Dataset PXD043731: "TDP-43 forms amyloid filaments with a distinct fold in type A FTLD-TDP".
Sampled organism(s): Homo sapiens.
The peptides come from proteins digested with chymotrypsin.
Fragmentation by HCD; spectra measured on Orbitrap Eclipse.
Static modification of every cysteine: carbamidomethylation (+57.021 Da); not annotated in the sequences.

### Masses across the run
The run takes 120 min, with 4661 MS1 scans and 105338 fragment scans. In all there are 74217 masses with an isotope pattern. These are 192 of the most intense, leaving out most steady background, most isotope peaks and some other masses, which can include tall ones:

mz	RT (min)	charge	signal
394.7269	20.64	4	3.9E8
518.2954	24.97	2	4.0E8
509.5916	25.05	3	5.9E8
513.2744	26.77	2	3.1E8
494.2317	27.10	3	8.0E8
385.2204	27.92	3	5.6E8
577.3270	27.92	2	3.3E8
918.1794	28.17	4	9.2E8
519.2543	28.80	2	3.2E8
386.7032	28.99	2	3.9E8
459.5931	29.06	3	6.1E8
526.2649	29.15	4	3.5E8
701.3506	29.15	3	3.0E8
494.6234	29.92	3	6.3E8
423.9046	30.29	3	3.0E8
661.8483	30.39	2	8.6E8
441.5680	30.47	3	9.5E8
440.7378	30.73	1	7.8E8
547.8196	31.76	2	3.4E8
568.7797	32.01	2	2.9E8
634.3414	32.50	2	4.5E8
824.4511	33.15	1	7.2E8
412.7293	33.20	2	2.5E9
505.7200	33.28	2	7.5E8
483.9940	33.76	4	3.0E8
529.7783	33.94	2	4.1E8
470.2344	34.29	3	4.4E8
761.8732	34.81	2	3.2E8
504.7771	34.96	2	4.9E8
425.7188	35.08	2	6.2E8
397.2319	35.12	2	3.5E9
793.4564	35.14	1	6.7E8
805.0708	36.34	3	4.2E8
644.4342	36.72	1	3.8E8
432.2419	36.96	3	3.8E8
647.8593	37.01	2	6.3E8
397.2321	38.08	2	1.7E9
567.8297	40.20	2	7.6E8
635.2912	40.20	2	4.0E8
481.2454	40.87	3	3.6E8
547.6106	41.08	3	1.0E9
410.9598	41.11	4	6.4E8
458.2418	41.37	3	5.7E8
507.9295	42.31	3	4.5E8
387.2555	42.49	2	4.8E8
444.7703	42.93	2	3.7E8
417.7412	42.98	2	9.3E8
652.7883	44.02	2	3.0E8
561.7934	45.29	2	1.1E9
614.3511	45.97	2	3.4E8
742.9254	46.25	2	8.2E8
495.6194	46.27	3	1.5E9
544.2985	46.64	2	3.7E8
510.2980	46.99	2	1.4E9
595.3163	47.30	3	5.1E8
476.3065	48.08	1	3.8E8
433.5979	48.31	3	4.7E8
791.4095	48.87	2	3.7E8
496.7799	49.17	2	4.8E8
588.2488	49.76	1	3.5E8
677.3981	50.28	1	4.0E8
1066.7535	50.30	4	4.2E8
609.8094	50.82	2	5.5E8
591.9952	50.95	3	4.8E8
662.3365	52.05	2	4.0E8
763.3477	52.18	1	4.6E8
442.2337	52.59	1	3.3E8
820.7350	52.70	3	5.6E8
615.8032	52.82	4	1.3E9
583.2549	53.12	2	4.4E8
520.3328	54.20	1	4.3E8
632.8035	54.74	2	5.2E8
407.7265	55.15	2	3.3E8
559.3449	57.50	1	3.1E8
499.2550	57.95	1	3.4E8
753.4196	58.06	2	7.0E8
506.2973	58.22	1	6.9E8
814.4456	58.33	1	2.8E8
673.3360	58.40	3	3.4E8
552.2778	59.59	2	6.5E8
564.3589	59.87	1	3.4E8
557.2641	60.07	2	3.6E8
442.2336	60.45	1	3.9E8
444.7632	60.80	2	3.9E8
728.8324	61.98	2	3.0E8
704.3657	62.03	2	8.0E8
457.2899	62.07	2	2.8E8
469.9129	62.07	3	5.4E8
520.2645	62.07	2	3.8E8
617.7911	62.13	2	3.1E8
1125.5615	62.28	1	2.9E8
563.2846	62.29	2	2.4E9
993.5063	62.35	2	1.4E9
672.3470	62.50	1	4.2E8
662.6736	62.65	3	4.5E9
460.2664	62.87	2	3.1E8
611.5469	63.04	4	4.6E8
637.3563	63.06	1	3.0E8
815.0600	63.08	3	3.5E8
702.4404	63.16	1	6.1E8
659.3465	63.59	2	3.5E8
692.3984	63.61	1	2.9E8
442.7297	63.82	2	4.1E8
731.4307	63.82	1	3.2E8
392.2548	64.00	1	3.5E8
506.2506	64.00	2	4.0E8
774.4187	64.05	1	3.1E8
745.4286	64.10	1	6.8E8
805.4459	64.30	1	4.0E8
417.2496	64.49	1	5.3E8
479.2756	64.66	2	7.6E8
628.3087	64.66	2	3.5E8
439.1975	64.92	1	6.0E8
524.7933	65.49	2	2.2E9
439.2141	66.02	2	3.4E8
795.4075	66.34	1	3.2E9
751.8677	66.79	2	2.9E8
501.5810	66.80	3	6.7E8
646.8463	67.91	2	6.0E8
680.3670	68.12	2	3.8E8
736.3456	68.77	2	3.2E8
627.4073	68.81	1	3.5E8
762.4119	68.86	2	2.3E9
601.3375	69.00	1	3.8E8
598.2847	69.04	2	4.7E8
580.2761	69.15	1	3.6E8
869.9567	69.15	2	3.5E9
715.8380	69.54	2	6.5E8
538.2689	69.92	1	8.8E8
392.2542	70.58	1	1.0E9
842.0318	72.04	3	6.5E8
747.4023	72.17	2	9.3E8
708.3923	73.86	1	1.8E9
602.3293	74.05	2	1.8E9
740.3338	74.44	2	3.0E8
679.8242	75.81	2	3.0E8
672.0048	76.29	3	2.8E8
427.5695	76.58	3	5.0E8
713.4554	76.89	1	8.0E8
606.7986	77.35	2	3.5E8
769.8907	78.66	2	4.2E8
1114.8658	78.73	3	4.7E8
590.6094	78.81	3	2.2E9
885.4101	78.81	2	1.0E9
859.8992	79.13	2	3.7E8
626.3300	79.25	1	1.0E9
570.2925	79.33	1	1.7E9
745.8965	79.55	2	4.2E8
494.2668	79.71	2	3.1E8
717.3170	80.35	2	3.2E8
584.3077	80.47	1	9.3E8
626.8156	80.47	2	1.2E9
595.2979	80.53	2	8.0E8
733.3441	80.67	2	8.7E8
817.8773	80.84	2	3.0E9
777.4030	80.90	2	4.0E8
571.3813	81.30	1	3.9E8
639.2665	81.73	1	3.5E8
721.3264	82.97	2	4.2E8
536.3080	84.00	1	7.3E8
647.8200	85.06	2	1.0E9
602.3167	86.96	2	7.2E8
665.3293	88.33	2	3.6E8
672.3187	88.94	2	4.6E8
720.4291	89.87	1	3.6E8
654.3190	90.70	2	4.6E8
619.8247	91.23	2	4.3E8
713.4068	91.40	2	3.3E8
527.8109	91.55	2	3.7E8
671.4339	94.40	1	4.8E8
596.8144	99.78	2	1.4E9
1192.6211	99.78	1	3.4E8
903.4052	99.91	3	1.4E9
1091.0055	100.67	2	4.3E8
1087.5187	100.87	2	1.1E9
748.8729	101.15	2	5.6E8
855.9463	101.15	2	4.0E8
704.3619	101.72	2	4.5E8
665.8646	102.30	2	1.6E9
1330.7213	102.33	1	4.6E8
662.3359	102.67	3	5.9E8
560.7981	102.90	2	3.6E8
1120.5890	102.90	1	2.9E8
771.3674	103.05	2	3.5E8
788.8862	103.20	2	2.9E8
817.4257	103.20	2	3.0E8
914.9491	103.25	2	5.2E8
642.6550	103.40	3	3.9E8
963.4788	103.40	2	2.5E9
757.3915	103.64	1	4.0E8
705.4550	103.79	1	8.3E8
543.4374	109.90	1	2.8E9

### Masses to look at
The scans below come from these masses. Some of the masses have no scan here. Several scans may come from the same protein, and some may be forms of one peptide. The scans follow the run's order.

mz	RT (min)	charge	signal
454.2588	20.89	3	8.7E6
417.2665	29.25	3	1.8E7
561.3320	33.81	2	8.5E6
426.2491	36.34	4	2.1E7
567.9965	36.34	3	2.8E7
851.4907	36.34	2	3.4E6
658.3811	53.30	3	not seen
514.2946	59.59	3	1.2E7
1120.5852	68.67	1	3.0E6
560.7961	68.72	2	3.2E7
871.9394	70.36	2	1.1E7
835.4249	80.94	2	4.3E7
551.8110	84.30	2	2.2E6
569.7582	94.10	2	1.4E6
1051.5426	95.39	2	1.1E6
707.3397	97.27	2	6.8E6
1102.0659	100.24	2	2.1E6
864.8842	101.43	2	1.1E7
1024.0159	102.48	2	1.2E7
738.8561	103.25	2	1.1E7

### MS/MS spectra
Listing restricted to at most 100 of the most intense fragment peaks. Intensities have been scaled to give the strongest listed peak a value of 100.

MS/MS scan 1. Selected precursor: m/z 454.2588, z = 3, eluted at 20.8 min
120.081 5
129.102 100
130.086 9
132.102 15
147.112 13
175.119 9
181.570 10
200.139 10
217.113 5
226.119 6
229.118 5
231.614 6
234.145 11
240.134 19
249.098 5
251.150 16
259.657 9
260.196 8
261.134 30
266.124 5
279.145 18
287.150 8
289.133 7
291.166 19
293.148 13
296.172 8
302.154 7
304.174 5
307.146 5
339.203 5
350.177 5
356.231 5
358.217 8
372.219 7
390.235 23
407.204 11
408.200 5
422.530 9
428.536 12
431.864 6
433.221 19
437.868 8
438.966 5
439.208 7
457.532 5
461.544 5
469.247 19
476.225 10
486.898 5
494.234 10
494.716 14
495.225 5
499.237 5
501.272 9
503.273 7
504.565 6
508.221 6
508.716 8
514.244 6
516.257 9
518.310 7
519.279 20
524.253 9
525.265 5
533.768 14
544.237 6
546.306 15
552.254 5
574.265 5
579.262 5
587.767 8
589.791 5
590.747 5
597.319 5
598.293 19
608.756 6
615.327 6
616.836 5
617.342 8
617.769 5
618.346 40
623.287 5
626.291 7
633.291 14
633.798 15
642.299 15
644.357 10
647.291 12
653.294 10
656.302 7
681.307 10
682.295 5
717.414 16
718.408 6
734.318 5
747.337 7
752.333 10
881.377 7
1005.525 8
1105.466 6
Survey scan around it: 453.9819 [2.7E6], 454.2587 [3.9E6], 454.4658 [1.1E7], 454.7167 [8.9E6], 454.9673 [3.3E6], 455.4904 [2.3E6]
Labelled peaks:
147.112 y1 +K
234.145 y2 +S
291.166 y3 +G
390.235 y4 +V
519.279 y5 +E
618.346 y6 +V
717.414 y7 +V
1005.525 y9 +CK
503.273 y9++
616.836 y11++ +NI
356.231 b3 +KNI
516.257 b4 +C
644.357 b5 +K
372.219 b6++ +V
129.102 y1-H2O
130.086 y1-NH3
501.272 y5-H2O
226.119 b2-NH3
339.203 b3-NH3
499.237 b4-NH3
First choice: KNICKVVEVGSK
Est. probability: 99%
From: Pyruvate kinase PKM (PKM, P14618)

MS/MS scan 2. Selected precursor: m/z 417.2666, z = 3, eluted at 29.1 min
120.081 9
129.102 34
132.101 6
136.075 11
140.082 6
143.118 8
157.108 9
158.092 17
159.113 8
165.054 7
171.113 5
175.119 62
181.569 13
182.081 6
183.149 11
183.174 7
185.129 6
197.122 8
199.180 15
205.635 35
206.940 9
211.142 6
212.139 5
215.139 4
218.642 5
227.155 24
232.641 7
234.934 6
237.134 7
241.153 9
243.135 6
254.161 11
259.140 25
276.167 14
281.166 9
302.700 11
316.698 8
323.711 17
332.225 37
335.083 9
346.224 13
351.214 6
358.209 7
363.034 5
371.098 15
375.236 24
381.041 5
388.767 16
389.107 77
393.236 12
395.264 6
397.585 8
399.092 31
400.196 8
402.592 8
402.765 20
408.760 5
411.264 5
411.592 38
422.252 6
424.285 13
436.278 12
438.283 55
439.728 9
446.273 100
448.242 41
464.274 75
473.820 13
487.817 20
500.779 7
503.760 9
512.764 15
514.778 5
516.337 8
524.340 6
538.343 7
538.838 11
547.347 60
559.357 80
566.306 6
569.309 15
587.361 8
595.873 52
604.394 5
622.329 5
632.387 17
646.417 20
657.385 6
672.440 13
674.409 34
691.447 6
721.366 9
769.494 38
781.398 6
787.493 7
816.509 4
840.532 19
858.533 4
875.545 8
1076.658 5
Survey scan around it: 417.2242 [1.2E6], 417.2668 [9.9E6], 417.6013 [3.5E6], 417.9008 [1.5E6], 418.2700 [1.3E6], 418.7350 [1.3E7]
Labelled peaks:
175.119 y1 +R
276.167 y2 +T
375.236 y3 +V
446.273 y4 +A
559.357 y5 +I
672.440 y6 +I
769.494 y7 +P
840.532 y8 +A
547.347 y10++ +PR
254.161 b2 +RP
205.635 b3++ +R
241.153 b4++ +A
346.224 b6++ +PI
402.765 b7++ +I
438.283 b8++ +A
487.817 b9++ +V
538.343 b10++ +T
157.108 y1-H2O
158.092 y1-NH3
259.140 y2-NH3
358.209 y3-NH3
1076.658 y10-NH3
538.838 y10-NH3++
237.134 b2-NH3
393.236 b3-NH3
197.122 b3-NH3++
464.274 b4-NH3
232.641 b4-NH3++
281.166 b5-NH3++
674.409 b6-NH3
787.493 b7-NH3
858.533 b8-NH3
411.264 precursor-H2O+++
411.592 precursor-NH3+++
143.118 int. AV-CO
171.113 int. AV
185.129 int. IA
395.264 int. APII
422.252 int. PRAP
First choice: RPRAPIIAVTR
Est. probability: 99%
From: Pyruvate kinase PKM (PKM, P14618)

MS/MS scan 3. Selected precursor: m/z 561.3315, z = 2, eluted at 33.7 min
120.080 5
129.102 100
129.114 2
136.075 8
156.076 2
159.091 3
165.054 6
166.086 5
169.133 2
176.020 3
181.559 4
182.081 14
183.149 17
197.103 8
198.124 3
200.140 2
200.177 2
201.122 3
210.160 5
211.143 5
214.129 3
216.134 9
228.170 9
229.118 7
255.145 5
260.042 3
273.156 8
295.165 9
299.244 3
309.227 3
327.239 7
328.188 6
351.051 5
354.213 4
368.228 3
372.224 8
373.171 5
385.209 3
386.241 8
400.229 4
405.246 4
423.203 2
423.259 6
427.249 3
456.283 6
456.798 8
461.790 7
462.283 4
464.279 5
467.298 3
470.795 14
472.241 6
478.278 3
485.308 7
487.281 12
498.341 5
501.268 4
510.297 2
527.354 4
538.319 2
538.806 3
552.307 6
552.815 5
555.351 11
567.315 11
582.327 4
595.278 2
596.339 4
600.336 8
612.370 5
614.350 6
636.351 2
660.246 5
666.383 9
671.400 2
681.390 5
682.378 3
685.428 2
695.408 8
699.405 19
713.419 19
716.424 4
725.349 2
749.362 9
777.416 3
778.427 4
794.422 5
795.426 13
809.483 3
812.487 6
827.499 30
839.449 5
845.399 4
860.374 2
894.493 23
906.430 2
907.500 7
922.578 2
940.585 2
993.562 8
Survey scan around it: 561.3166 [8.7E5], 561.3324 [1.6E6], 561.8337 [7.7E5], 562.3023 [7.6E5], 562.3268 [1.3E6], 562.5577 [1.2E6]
Labelled peaks:
182.081 y1 +Y
295.165 y2 +I
423.259 y3 +K
510.297 y4 +S
567.315 y5 +G
666.383 y6 +V
795.426 y7 +E
894.493 y8 +V
993.562 y9 +V
228.170 b2 +KV
327.239 b3 +V
456.283 b4 +E
555.351 b5 +V
612.370 b6 +G
699.405 b7 +S
827.499 b8 +K
940.585 b9 +I
470.795 b9++
777.416 y7-H2O
210.160 b2-H2O
211.143 b2-NH3
309.227 b3-H2O
538.319 b5-NH3
681.390 b7-H2O
682.378 b7-NH3
809.483 b8-H2O
405.246 b8-H2O++
922.578 b9-H2O
461.790 b9-H2O++
462.283 b9-NH3++
200.177 a2
299.244 a3
527.354 a5
552.815 precursor-NH3++
255.145 int. GSK-H2O
273.156 int. GSK
328.188 int. VVE
372.224 int. VGSK
373.171 int. EVGS
385.209 int. VEVG
386.241 int. GSKI
136.075 imm. Y
First choice: KVVEVGSKIY
Est. probability: 99%
From: Pyruvate kinase PKM (PKM, P14618)

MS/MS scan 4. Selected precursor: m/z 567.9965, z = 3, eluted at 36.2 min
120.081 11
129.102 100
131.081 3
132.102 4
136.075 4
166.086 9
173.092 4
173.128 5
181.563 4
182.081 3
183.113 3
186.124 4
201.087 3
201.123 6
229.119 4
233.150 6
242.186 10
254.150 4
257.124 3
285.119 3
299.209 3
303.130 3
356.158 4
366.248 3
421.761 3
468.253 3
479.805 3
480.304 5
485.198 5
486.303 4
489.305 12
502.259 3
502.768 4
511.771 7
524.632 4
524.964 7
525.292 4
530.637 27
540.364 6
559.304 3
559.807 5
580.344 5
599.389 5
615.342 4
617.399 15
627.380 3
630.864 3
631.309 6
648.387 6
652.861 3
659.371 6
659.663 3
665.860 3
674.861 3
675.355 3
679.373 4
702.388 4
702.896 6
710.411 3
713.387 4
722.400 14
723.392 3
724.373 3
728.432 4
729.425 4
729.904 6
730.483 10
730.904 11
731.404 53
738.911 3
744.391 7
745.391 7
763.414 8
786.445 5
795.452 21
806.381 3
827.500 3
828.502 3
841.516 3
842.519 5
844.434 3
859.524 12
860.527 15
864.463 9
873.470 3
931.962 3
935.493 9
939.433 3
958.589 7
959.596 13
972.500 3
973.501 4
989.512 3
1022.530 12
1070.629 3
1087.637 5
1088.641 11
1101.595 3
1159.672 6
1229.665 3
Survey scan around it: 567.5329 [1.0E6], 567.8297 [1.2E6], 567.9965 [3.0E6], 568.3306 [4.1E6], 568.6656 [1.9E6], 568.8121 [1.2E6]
Labelled peaks:
132.102 y1 +L
233.150 y2 +T
489.305 y5 +KGA
617.399 y6 +K
730.483 y7 +L
859.524 y8 +E
958.589 y9 +V
479.805 y9++
1087.637 y10 +E
702.388 y14++
730.904 y15++ +G
242.186 b2 +IK
299.209 b3 +G
615.342 b7
744.391 b8 +E
972.500 b10 +VE
599.389 y6-H2O
841.516 y8-H2O
786.445 y16-NH3++
303.130 int. GSGT
702.896 y14++ M+1
First choice: IKGSGTAEVELKKGATL
Est. probability: 99%
From: Pyruvate kinase PKM (PKM, P14618)

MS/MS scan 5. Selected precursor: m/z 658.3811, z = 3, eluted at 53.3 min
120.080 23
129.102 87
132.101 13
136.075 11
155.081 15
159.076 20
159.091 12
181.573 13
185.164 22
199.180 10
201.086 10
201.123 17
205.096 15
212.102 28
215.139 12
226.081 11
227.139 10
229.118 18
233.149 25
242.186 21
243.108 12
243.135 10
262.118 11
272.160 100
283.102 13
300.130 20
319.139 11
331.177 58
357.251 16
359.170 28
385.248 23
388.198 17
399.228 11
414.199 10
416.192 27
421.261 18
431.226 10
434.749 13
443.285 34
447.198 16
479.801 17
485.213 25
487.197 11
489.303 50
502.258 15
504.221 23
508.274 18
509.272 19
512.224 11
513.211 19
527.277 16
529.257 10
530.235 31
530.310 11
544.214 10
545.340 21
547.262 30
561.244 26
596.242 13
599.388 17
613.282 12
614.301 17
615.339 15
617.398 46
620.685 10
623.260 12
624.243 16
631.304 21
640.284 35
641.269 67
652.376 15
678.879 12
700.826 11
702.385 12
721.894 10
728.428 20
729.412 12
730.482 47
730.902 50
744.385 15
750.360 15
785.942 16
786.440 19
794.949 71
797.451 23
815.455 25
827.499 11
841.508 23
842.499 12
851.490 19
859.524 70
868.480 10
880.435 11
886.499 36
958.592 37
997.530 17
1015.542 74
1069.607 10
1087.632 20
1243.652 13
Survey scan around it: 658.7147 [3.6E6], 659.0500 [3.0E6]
Relative to scan 4, the neutral mass is about 271.15 Da heavier. The peaks in common include that scan's y6, y7, y8, y9, y9++, y10, y14++ and y15++. Shifted by that mass: scan 4's b7 to 886.499 (b10 here), b8 to 1015.542 (b11 here), b10 to 1243.652 (b13 here).
Labelled peaks:
132.101 y1 +L
233.149 y2 +T
489.303 y5 +KGA
617.398 y6 +K
730.482 y7 +L
859.524 y8 +E
958.592 y9 +V
479.801 y9++
1087.632 y10 +E
702.385 y14++
730.902 y15++ +G
794.949 y16++ +K
851.490 y17++ +I
159.076 b2 +TG
272.160 b3 +L
385.248 b4 +I
815.455 b9
886.499 b10 +A
1015.542 b11 +E
508.274 b11++
1243.652 b13 +VE
215.139 y2-H2O
599.388 y6-H2O
841.508 y8-H2O
842.499 y8-NH3
421.261 y8-H2O++
721.894 y15-H2O++
785.942 y16-H2O++
786.440 y16-NH3++
797.451 b9-H2O
399.228 b9-H2O++
868.480 b10-H2O
434.749 b10-H2O++
997.530 b11-H2O
357.251 a4
652.376 precursor-H2O+++
201.086 int. AE
201.123 int. EV-CO
229.118 int. EV
242.186 int. IK
243.135 int. EL
First choice: TGLIKGSGTAEVELKKGATL
Est. probability: 99%
From: Pyruvate kinase PKM (PKM, P14618)

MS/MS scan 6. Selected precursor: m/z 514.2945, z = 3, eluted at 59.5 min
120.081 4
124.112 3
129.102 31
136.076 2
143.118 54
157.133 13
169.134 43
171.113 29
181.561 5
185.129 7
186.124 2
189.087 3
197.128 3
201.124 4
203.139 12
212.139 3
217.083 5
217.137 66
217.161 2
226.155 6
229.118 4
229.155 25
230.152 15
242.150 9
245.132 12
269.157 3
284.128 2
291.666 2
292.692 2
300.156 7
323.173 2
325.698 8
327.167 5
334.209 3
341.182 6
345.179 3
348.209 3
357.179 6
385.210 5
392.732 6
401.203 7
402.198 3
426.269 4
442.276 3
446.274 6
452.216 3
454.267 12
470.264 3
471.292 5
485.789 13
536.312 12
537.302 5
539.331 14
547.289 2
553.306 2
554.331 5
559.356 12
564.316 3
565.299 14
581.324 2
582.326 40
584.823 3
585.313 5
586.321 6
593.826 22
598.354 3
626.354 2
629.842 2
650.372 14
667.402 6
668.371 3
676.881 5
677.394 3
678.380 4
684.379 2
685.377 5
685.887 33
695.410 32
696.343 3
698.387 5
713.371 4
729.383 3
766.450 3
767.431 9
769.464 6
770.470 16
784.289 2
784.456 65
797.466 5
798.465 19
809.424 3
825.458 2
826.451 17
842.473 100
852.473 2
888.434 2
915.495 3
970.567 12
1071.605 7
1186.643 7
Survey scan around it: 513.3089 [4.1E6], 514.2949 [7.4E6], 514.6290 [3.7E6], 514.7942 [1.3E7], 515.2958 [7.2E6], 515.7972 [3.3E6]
Labelled peaks:
446.274 y4
559.356 y5 +I
842.473 y8 +GPE
970.567 y9 +K
485.789 y9++
536.312 y10++ +T
1186.643 y11 +D
593.826 y11++
650.372 y12++ +L
685.887 y13++ +A
171.113 b2 +AV
242.150 b3 +A
470.264 b5 +LD
626.354 b12++
676.881 b13++ +T
584.823 y11-H2O++
585.313 y11-NH3++
668.371 b13-NH3++
143.118 a2
300.156 int. ALD
327.167 int. DTK-H2O
345.179 int. DTK
401.203 int. ALDT
402.198 int. DTKG
First choice: AVALDTKGPEIRTGL
Est. probability: 99%
From: Pyruvate kinase PKM (PKM, P14618)

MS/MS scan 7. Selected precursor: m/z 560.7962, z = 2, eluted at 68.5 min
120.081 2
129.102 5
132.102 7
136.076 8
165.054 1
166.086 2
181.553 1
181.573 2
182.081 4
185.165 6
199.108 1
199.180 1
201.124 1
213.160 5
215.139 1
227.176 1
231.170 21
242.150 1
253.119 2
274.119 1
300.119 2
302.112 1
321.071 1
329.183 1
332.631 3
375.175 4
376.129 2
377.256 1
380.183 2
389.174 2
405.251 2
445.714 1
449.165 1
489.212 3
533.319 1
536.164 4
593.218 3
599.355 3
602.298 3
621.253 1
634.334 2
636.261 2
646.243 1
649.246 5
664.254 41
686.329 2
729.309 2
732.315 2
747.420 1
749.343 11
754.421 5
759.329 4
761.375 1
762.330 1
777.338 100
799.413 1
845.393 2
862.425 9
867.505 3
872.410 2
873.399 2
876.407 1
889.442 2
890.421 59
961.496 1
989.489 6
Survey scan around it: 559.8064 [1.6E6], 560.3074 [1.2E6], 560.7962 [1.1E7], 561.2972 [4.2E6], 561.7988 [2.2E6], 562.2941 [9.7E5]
Labelled peaks:
132.102 y1 +L
231.170 y2 +V
449.165 b3 +KCC
593.218 b5 +SG
664.254 b6 +A
332.631 b6++
777.338 b7 +I
389.174 b7++
890.421 b8 +I
445.714 b8++
989.489 b9 +V
213.160 y2-H2O
646.243 b6-H2O
759.329 b7-H2O
872.410 b8-H2O
873.399 b8-NH3
636.261 a6
749.343 a7
862.425 a8
961.496 a9
199.180 int. II-CO
227.176 int. II
242.150 int. GAI
321.071 int. CC
329.183 int. SGAI
376.129 int. CSGA
First choice: KCCSGAIIVL
Est. probability: 99%
From: Pyruvate kinase PKM (PKM, P14618)

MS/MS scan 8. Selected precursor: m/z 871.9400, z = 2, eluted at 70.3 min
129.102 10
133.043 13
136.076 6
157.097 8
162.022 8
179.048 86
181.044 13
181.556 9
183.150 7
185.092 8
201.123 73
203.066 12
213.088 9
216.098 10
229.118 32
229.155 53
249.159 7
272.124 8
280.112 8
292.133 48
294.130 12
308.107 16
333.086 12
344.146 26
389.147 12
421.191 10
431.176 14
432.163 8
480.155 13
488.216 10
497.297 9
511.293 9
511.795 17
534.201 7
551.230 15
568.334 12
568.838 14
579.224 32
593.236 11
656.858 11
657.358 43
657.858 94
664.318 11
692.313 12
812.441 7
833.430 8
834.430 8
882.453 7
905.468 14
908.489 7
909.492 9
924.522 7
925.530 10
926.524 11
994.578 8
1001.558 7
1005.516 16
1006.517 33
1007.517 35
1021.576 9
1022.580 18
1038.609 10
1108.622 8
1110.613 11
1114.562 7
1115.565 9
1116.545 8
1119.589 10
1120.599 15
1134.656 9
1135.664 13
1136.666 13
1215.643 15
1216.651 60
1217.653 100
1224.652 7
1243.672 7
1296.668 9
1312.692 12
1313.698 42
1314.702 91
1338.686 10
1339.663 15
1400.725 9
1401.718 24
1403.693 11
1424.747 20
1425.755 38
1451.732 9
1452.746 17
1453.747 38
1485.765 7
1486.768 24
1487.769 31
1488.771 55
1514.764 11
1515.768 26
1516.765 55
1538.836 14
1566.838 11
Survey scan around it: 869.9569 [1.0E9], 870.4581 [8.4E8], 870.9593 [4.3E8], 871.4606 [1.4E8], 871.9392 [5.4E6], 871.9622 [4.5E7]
Labelled peaks:
179.048 y1 +C
292.133 y2 +I
833.430 y7
1005.516 y9 +TA
1215.643 y11 +PI
656.858 y12++ +P
1514.764 y14 +DS
229.118 b2 +DI
344.146 b3 +D
431.176 b4 +S
201.123 a2
133.043 imm. C(cam)
834.430 y7 M+1
First choice: DIDSPPITARNTGIIC
Est. probability: 99%
From: Pyruvate kinase PKM (PKM, P14618)

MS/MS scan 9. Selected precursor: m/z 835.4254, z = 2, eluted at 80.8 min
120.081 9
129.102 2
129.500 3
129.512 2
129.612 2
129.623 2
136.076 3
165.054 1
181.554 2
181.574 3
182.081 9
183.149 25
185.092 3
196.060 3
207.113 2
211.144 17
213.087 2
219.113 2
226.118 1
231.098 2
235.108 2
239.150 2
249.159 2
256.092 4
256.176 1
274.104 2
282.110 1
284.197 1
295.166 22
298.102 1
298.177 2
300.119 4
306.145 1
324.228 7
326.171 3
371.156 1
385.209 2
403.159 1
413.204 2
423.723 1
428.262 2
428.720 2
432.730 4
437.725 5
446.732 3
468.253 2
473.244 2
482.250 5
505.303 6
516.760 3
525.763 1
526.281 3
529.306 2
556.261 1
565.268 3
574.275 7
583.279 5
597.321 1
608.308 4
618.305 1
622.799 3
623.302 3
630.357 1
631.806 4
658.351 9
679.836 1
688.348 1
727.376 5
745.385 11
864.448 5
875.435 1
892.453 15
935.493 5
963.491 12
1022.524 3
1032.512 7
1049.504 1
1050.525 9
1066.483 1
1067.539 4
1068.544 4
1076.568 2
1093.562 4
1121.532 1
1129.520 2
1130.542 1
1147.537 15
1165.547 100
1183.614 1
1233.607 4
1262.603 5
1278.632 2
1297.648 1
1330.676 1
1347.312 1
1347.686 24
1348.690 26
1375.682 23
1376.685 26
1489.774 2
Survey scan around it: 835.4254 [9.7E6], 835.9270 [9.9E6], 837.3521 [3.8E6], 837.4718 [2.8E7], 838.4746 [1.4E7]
Labelled peaks:
182.081 y1 +Y
295.166 y2 +L
505.303 y4 +PI
256.176 b2 +VR
428.262 b4 +TA
529.306 b5 +T
658.351 b6 +E
745.385 b7 +S
892.453 b8 +F
446.732 b8++
963.491 b9 +A
482.250 b9++
1050.525 b10 +S
525.763 b10++
1165.547 b11 +D
583.279 b11++
1262.603 b12 +P
631.806 b12++
1375.682 b13 +I
688.348 b13++
239.150 b2-NH3
727.376 b7-H2O
875.435 b8-NH3
437.725 b8-H2O++
473.244 b9-H2O++
1032.512 b10-H2O
516.760 b10-H2O++
1147.537 b11-H2O
574.275 b11-H2O++
622.799 b12-H2O++
679.836 b13-NH3++
630.357 a6
935.493 a9
1022.524 a10
1347.686 a13
183.149 int. PI-CO
185.092 int. DP-CO
207.113 int. SF-CO
211.144 int. PI
213.087 int. DP
219.113 int. FA
231.098 int. TE
235.108 int. SF
256.092 int. ASD-H2O
274.104 int. ASD
282.110 int. SDP-H2O
300.119 int. SDP
306.145 int. SFA
324.228 int. PIL
326.171 int. DPI
371.156 int. ASDP
413.204 int. SDPI
120.081 imm. F
136.076 imm. Y
623.302 b12-H2O++ M+1
1348.690 a13 M+1
1376.685 b13 M+1
First choice: VRTATESFASDPILY
Est. probability: 99%
From: Pyruvate kinase PKM (PKM, P14618)

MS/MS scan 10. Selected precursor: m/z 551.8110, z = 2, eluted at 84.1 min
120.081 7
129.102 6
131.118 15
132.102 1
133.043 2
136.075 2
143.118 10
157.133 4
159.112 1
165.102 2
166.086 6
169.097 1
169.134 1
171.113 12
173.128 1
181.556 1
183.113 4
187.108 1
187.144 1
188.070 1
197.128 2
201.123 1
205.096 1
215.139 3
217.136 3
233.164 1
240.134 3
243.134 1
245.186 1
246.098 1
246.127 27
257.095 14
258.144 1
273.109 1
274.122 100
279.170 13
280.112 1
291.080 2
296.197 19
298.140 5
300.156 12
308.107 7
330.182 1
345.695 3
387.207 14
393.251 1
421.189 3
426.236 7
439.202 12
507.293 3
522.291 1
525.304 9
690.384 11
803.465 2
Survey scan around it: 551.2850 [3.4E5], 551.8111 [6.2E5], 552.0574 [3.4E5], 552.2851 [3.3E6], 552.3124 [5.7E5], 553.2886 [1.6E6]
Labelled peaks:
166.086 y1 +F
393.251 y3 +KV
522.291 y4 +E
690.384 y6 +PA
345.695 y6++
803.465 y7 +I
171.113 b2 +GI
300.156 b3 +E
143.118 a2
120.081 imm. F
First choice: GIEIPAEKVF
Est. probability: 99%
From: Pyruvate kinase PKM (PKM, P14618) (or a close relative)

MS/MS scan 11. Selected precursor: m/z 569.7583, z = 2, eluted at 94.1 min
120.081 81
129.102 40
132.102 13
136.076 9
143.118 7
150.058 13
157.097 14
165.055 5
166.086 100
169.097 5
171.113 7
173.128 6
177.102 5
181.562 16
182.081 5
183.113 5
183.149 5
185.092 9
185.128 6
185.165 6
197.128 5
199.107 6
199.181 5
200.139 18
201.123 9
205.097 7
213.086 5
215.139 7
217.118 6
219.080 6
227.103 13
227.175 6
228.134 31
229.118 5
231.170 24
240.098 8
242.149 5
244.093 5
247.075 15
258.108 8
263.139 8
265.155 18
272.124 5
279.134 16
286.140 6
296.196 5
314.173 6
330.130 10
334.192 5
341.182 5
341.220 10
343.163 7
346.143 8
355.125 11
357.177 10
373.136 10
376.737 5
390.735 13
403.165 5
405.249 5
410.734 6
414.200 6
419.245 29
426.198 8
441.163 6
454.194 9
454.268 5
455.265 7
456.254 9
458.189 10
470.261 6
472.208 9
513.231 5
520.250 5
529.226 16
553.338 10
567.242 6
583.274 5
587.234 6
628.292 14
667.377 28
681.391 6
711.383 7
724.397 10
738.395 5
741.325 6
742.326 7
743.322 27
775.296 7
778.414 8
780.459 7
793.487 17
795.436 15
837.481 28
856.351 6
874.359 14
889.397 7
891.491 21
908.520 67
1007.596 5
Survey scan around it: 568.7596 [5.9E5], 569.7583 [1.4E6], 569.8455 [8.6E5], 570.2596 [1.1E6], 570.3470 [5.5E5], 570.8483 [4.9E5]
Labelled peaks:
166.086 y1 +F
265.155 y2 +V
157.097 b2 +GV
286.140 b3 +E
414.200 b4 +Q
529.226 b5 +D
628.292 b6 +V
743.322 b7 +D
874.359 b8 +M
856.351 b8-H2O
129.102 a2
330.130 int. DVD
343.163 int. QDV
346.143 int. VDM
355.125 int. EQD-H2O
357.177 int. VEQ
373.136 int. EQD
458.189 int. QDVD
120.081 imm. F
First choice: GVEQDVDMVF
Est. probability: 99%
From: Pyruvate kinase PKM (PKM, P14618)

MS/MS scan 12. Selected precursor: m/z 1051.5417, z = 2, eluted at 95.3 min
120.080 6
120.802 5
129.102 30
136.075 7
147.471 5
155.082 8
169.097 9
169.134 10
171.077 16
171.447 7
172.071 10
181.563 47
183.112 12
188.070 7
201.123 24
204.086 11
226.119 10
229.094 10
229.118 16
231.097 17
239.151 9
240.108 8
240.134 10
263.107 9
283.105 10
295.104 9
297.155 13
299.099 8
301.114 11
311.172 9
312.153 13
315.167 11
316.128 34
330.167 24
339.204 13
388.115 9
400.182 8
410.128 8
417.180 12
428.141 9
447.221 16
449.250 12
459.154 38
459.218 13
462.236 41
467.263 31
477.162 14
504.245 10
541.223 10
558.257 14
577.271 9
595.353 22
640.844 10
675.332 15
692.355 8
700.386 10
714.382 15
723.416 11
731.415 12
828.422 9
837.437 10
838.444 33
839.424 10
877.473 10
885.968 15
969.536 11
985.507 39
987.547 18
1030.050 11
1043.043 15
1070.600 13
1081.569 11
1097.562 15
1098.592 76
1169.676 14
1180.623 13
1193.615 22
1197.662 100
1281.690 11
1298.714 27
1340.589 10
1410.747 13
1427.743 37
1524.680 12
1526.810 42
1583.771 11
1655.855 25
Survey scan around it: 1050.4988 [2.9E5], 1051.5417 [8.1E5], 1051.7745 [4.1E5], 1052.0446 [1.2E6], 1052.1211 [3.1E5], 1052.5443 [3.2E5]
Labelled peaks:
447.221 y5
675.332 y7 +VE
339.204 b3 +[Gln->pyro-Glu]-QVK
467.263 b4 +Q
595.353 b5 +K
723.416 b7 +GA
838.444 b8 +D
985.507 b9 +F
1098.592 b10 +L
1197.662 b11 +V
1298.714 b12 +T
1427.743 b13 +E
714.382 b13++
1526.810 b14 +V
1655.855 b15 +E
828.422 b15++
201.123 y2-H2O
315.167 y4-H2O
558.257 y6-H2O
449.250 b4-H2O
1081.569 b10-NH3
1180.623 b11-NH3
1281.690 b12-NH3
640.844 b12-H2O++
1410.747 b13-NH3
183.112 a2
1070.600 a10
1169.676 a11
1043.043 precursor-NH3++
172.071 int. NG
229.094 int. NGG
229.118 int. EV
231.097 int. TE
283.105 int. ENG-H2O
301.114 int. ENG
312.153 int. VTE-H2O
316.128 int. NGGS
330.167 int. VTE
400.182 int. VENG
120.080 imm. F
First choice: [Gln->pyro-Glu]-QVKQKGADFLVTEVENGGSL
Est. probability: 99%
From: Pyruvate kinase PKM (PKM, P14618)

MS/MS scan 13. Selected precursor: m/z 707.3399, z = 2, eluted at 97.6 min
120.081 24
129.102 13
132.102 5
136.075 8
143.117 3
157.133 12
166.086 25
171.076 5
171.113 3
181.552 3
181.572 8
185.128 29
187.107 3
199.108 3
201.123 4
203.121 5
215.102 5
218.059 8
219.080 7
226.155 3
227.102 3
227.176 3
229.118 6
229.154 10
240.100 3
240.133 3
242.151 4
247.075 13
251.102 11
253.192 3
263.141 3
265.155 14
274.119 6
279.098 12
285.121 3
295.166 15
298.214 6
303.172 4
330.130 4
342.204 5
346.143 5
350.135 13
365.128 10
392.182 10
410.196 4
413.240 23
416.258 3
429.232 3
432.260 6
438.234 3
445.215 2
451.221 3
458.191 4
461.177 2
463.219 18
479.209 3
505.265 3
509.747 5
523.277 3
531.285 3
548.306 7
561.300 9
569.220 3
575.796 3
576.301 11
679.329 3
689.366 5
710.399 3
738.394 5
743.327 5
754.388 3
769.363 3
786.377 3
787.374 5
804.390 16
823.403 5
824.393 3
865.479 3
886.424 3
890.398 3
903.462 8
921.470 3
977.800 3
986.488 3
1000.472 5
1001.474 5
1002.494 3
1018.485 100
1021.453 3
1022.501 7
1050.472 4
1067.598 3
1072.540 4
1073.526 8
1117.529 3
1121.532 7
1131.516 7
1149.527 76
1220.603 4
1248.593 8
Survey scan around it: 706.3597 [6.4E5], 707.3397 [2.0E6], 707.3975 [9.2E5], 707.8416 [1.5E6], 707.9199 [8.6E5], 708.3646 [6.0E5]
Compared with scan 11, this peptide measures about 275.16 Da heavier. The peaks in common include scan 11's y1 and y2. Moved by the same mass: scan 11's b2 to 432.260 (b4 here), b3 to 561.300 (b5 here), b4 to 689.366 (b6 here), b5 to 804.390 (b7 here), b6 to 903.462 (b8 here).
Labelled peaks:
166.086 y1 +F
265.155 y2 +V
432.260 b4
561.300 b5 +E
689.366 b6 +Q
804.390 b7 +D
903.462 b8 +V
1018.485 b9 +D
509.747 b9++
1149.527 b10 +M
1248.593 b11 +V
786.377 b7-H2O
886.424 b8-NH3
1000.472 b9-H2O
1131.516 b10-H2O
1121.532 a10
1220.603 a11
187.107 int. DV-CO
201.123 int. VE-CO
215.102 int. DV
219.080 int. DM-CO
229.118 int. VE
247.075 int. DM
330.130 int. DVD
346.143 int. VDM
445.215 int. VDMV
458.191 int. QDVD
120.081 imm. F
1001.474 b9-H2O M+1
First choice: KFGVEQDVDMVF
Est. probability: 99%
From: Pyruvate kinase PKM (PKM, P14618)

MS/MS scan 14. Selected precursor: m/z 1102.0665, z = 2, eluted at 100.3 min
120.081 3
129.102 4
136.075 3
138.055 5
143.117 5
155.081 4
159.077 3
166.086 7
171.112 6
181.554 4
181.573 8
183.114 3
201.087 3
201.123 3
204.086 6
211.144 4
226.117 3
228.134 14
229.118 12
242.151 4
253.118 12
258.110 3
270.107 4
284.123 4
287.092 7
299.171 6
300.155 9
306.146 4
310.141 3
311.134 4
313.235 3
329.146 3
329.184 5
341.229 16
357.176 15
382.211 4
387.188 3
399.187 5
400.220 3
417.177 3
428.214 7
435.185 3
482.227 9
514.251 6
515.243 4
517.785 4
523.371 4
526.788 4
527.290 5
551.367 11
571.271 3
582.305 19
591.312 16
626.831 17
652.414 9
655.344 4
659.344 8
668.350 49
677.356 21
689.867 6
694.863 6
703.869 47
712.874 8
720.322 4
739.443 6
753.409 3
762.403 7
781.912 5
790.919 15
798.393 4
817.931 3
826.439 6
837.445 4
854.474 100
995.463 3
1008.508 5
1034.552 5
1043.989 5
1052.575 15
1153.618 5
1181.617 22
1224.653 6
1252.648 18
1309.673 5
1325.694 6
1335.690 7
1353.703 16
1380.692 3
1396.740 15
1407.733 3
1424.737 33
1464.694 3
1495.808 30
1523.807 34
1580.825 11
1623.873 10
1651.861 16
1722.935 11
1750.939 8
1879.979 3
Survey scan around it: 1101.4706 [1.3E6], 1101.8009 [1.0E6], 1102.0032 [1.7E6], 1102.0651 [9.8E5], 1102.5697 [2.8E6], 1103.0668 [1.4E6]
Labelled peaks:
166.086 y1 +F
253.118 y2 +S
1464.694 y15
341.229 b3 +RLA
551.367 b5 +PI
652.414 b6 +T
739.443 b7 +S
854.474 b8 +D
1052.575 b10 +PT
1181.617 b11 +E
591.312 b11++
1252.648 b12 +A
626.831 b12++
1353.703 b13 +T
677.356 b13++
1424.737 b14 +A
712.874 b14++
1523.807 b15 +V
762.403 b15++
1580.825 b16 +G
790.919 b16++
1651.861 b17 +A
826.439 b17++
1750.939 b18 +V
1879.979 b19 +E
306.146 y3-H2O
435.185 y4-H2O
837.445 b8-NH3
582.305 b11-H2O++
1335.690 b13-H2O
668.350 b13-H2O++
703.869 b14-H2O++
753.409 b15-H2O++
781.912 b16-H2O++
817.931 b17-NH3++
313.235 a3
523.371 a5
1153.618 a11
1224.653 a12
1396.740 a14
1495.808 a15
1623.873 a17
1722.935 a18
143.117 int. AV-CO
159.077 int. AS
171.112 int. AV
201.087 int. EA
201.123 int. VE-CO
211.144 int. PI
228.134 int. AVG
229.118 int. VE
299.171 int. AVGA
300.155 int. AVE
329.184 int. TAVG
357.176 int. GAVE
387.188 int. VEAS
399.187 int. PTEA
514.251 int. PITSD
571.271 int. PTEATA
120.081 imm. F
First choice: RLAPITSDPTEATAVGAVEASF
Est. probability: 99%
From: Pyruvate kinase PKM (PKM, P14618)

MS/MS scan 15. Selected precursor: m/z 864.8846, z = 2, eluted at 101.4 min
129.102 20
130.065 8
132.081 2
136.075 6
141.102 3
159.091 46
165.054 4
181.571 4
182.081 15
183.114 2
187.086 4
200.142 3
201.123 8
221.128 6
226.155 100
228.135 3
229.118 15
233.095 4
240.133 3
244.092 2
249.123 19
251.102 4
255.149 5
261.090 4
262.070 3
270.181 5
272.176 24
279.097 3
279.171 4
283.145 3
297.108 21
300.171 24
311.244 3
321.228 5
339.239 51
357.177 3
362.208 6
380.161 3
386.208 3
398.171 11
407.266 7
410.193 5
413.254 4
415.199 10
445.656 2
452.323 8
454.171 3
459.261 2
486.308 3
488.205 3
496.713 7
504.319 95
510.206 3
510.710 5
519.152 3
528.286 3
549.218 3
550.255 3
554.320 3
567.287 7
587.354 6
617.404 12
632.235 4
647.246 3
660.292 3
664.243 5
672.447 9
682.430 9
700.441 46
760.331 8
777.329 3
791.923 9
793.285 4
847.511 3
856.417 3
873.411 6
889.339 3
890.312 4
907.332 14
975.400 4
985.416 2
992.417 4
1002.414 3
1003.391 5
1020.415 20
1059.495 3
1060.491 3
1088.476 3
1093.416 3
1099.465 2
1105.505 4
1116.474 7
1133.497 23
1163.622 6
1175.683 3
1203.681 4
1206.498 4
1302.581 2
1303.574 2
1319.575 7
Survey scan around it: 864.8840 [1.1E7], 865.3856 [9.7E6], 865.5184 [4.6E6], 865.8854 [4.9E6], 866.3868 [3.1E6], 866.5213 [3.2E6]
Labelled peaks:
182.081 y1 +Y
297.108 y2 +D
410.193 y3 +L
261.090 b2 +ME
549.218 b4 +KC
664.243 b5 +D
793.285 b6 +E
907.332 b7 +N
454.171 b7++
1020.415 b8 +I
510.710 b8++
1133.497 b9 +L
1319.575 b10 +W
660.292 b10++
279.097 y2-H2O
445.656 b7-NH3++
1003.391 b8-NH3
1116.474 b9-NH3
233.095 a2
992.417 a8
1105.505 a9
357.177 int. ENI
413.254 int. ILW
415.199 int. WLD
519.152 int. CDEN
136.075 imm. Y
159.091 imm. W
First choice: MEKCDENILWLDY
Est. probability: 99%
From: Pyruvate kinase PKM (PKM, P14618)

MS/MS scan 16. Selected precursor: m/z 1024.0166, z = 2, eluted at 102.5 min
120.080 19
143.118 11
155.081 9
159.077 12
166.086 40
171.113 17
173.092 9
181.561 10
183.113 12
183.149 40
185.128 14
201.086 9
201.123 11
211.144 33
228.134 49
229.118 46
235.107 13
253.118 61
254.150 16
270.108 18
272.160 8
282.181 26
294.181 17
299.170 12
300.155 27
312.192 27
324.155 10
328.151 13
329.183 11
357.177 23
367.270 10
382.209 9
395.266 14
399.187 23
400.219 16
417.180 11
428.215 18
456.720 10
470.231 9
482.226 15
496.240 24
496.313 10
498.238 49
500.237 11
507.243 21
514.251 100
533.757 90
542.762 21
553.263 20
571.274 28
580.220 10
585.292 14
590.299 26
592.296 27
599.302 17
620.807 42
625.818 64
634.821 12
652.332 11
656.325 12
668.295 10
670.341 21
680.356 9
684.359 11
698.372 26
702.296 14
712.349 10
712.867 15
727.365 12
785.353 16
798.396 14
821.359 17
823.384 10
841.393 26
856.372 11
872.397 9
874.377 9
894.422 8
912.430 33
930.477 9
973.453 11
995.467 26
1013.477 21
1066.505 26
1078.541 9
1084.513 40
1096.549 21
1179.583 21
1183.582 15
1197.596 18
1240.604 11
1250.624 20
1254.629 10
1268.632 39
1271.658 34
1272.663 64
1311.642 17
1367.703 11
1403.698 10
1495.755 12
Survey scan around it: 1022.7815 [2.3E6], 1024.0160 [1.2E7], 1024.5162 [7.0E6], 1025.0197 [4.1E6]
Against scan 14, the neutral mass is about 156.10 Da lighter. The peaks in common include scan 14's y1 and y2. Moved by the same mass: scan 14's b3 to 185.128 (b2 here), b5 to 395.266 (b4 here), b6 to 496.313 (b5 here), b8 to 698.372 (b7 here), b12 to 1096.549 (b11 here).
Labelled peaks:
166.086 y1 +F
253.118 y2 +S
324.155 y3 +A
185.128 b2 +LA
282.181 b3 +P
395.266 b4 +I
496.313 b5 +T
698.372 b7 +SD
1096.549 b11
1197.596 b12 +T
1268.632 b13 +A
1367.703 b14 +V
1495.755 b16 +GA
235.107 y2-H2O
680.356 b7-H2O
1078.541 b11-H2O
1179.583 b12-H2O
1250.624 b13-H2O
367.270 a4
120.080 imm. F
First choice: LAPITSDPTEATAVGAVEASF
Est. probability: 99%
From: Pyruvate kinase PKM (PKM, P14618)

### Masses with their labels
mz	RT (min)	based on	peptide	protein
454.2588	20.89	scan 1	KNICKVVEVGSK	PKM
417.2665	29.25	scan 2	RPRAPIIAVTR	PKM
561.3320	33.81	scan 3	KVVEVGSKIY	PKM
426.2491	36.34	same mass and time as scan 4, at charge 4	IKGSGTAEVELKKGATL	PKM
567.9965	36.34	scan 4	IKGSGTAEVELKKGATL	PKM
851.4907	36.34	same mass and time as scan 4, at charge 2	IKGSGTAEVELKKGATL	PKM
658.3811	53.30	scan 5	TGLIKGSGTAEVELKKGATL	PKM
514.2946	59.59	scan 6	AVALDTKGPEIRTGL	PKM
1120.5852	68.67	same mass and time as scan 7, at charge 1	KCCSGAIIVL	PKM
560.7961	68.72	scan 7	KCCSGAIIVL	PKM
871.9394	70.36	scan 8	DIDSPPITARNTGIIC	PKM
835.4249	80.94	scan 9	VRTATESFASDPILY	PKM
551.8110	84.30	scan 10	GIEIPAEKVF	PKM (or a close relative)
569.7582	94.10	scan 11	GVEQDVDMVF	PKM
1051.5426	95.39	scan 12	[Gln->pyro-Glu]-QVKQKGADFLVTEVENGGSL	PKM
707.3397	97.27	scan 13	KFGVEQDVDMVF	PKM
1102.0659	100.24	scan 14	RLAPITSDPTEATAVGAVEASF	PKM
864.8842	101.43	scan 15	MEKCDENILWLDY	PKM
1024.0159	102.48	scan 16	LAPITSDPTEATAVGAVEASF	PKM
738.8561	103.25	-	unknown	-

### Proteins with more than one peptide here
- Scans 1, 2, 3, 4, 5, 6, 7, 8, 9, 10, 11, 12, 13, 14, 15 and 16: 16 peptides of Pyruvate kinase PKM (PKM, P14618). These scans cover residues 34-49, 91-105, 109-140, 149-175, 184-203, 230-241, 298-307, 400-431 and 445-455 of its 531 residues. 1 of the peptides could also come from a close relative.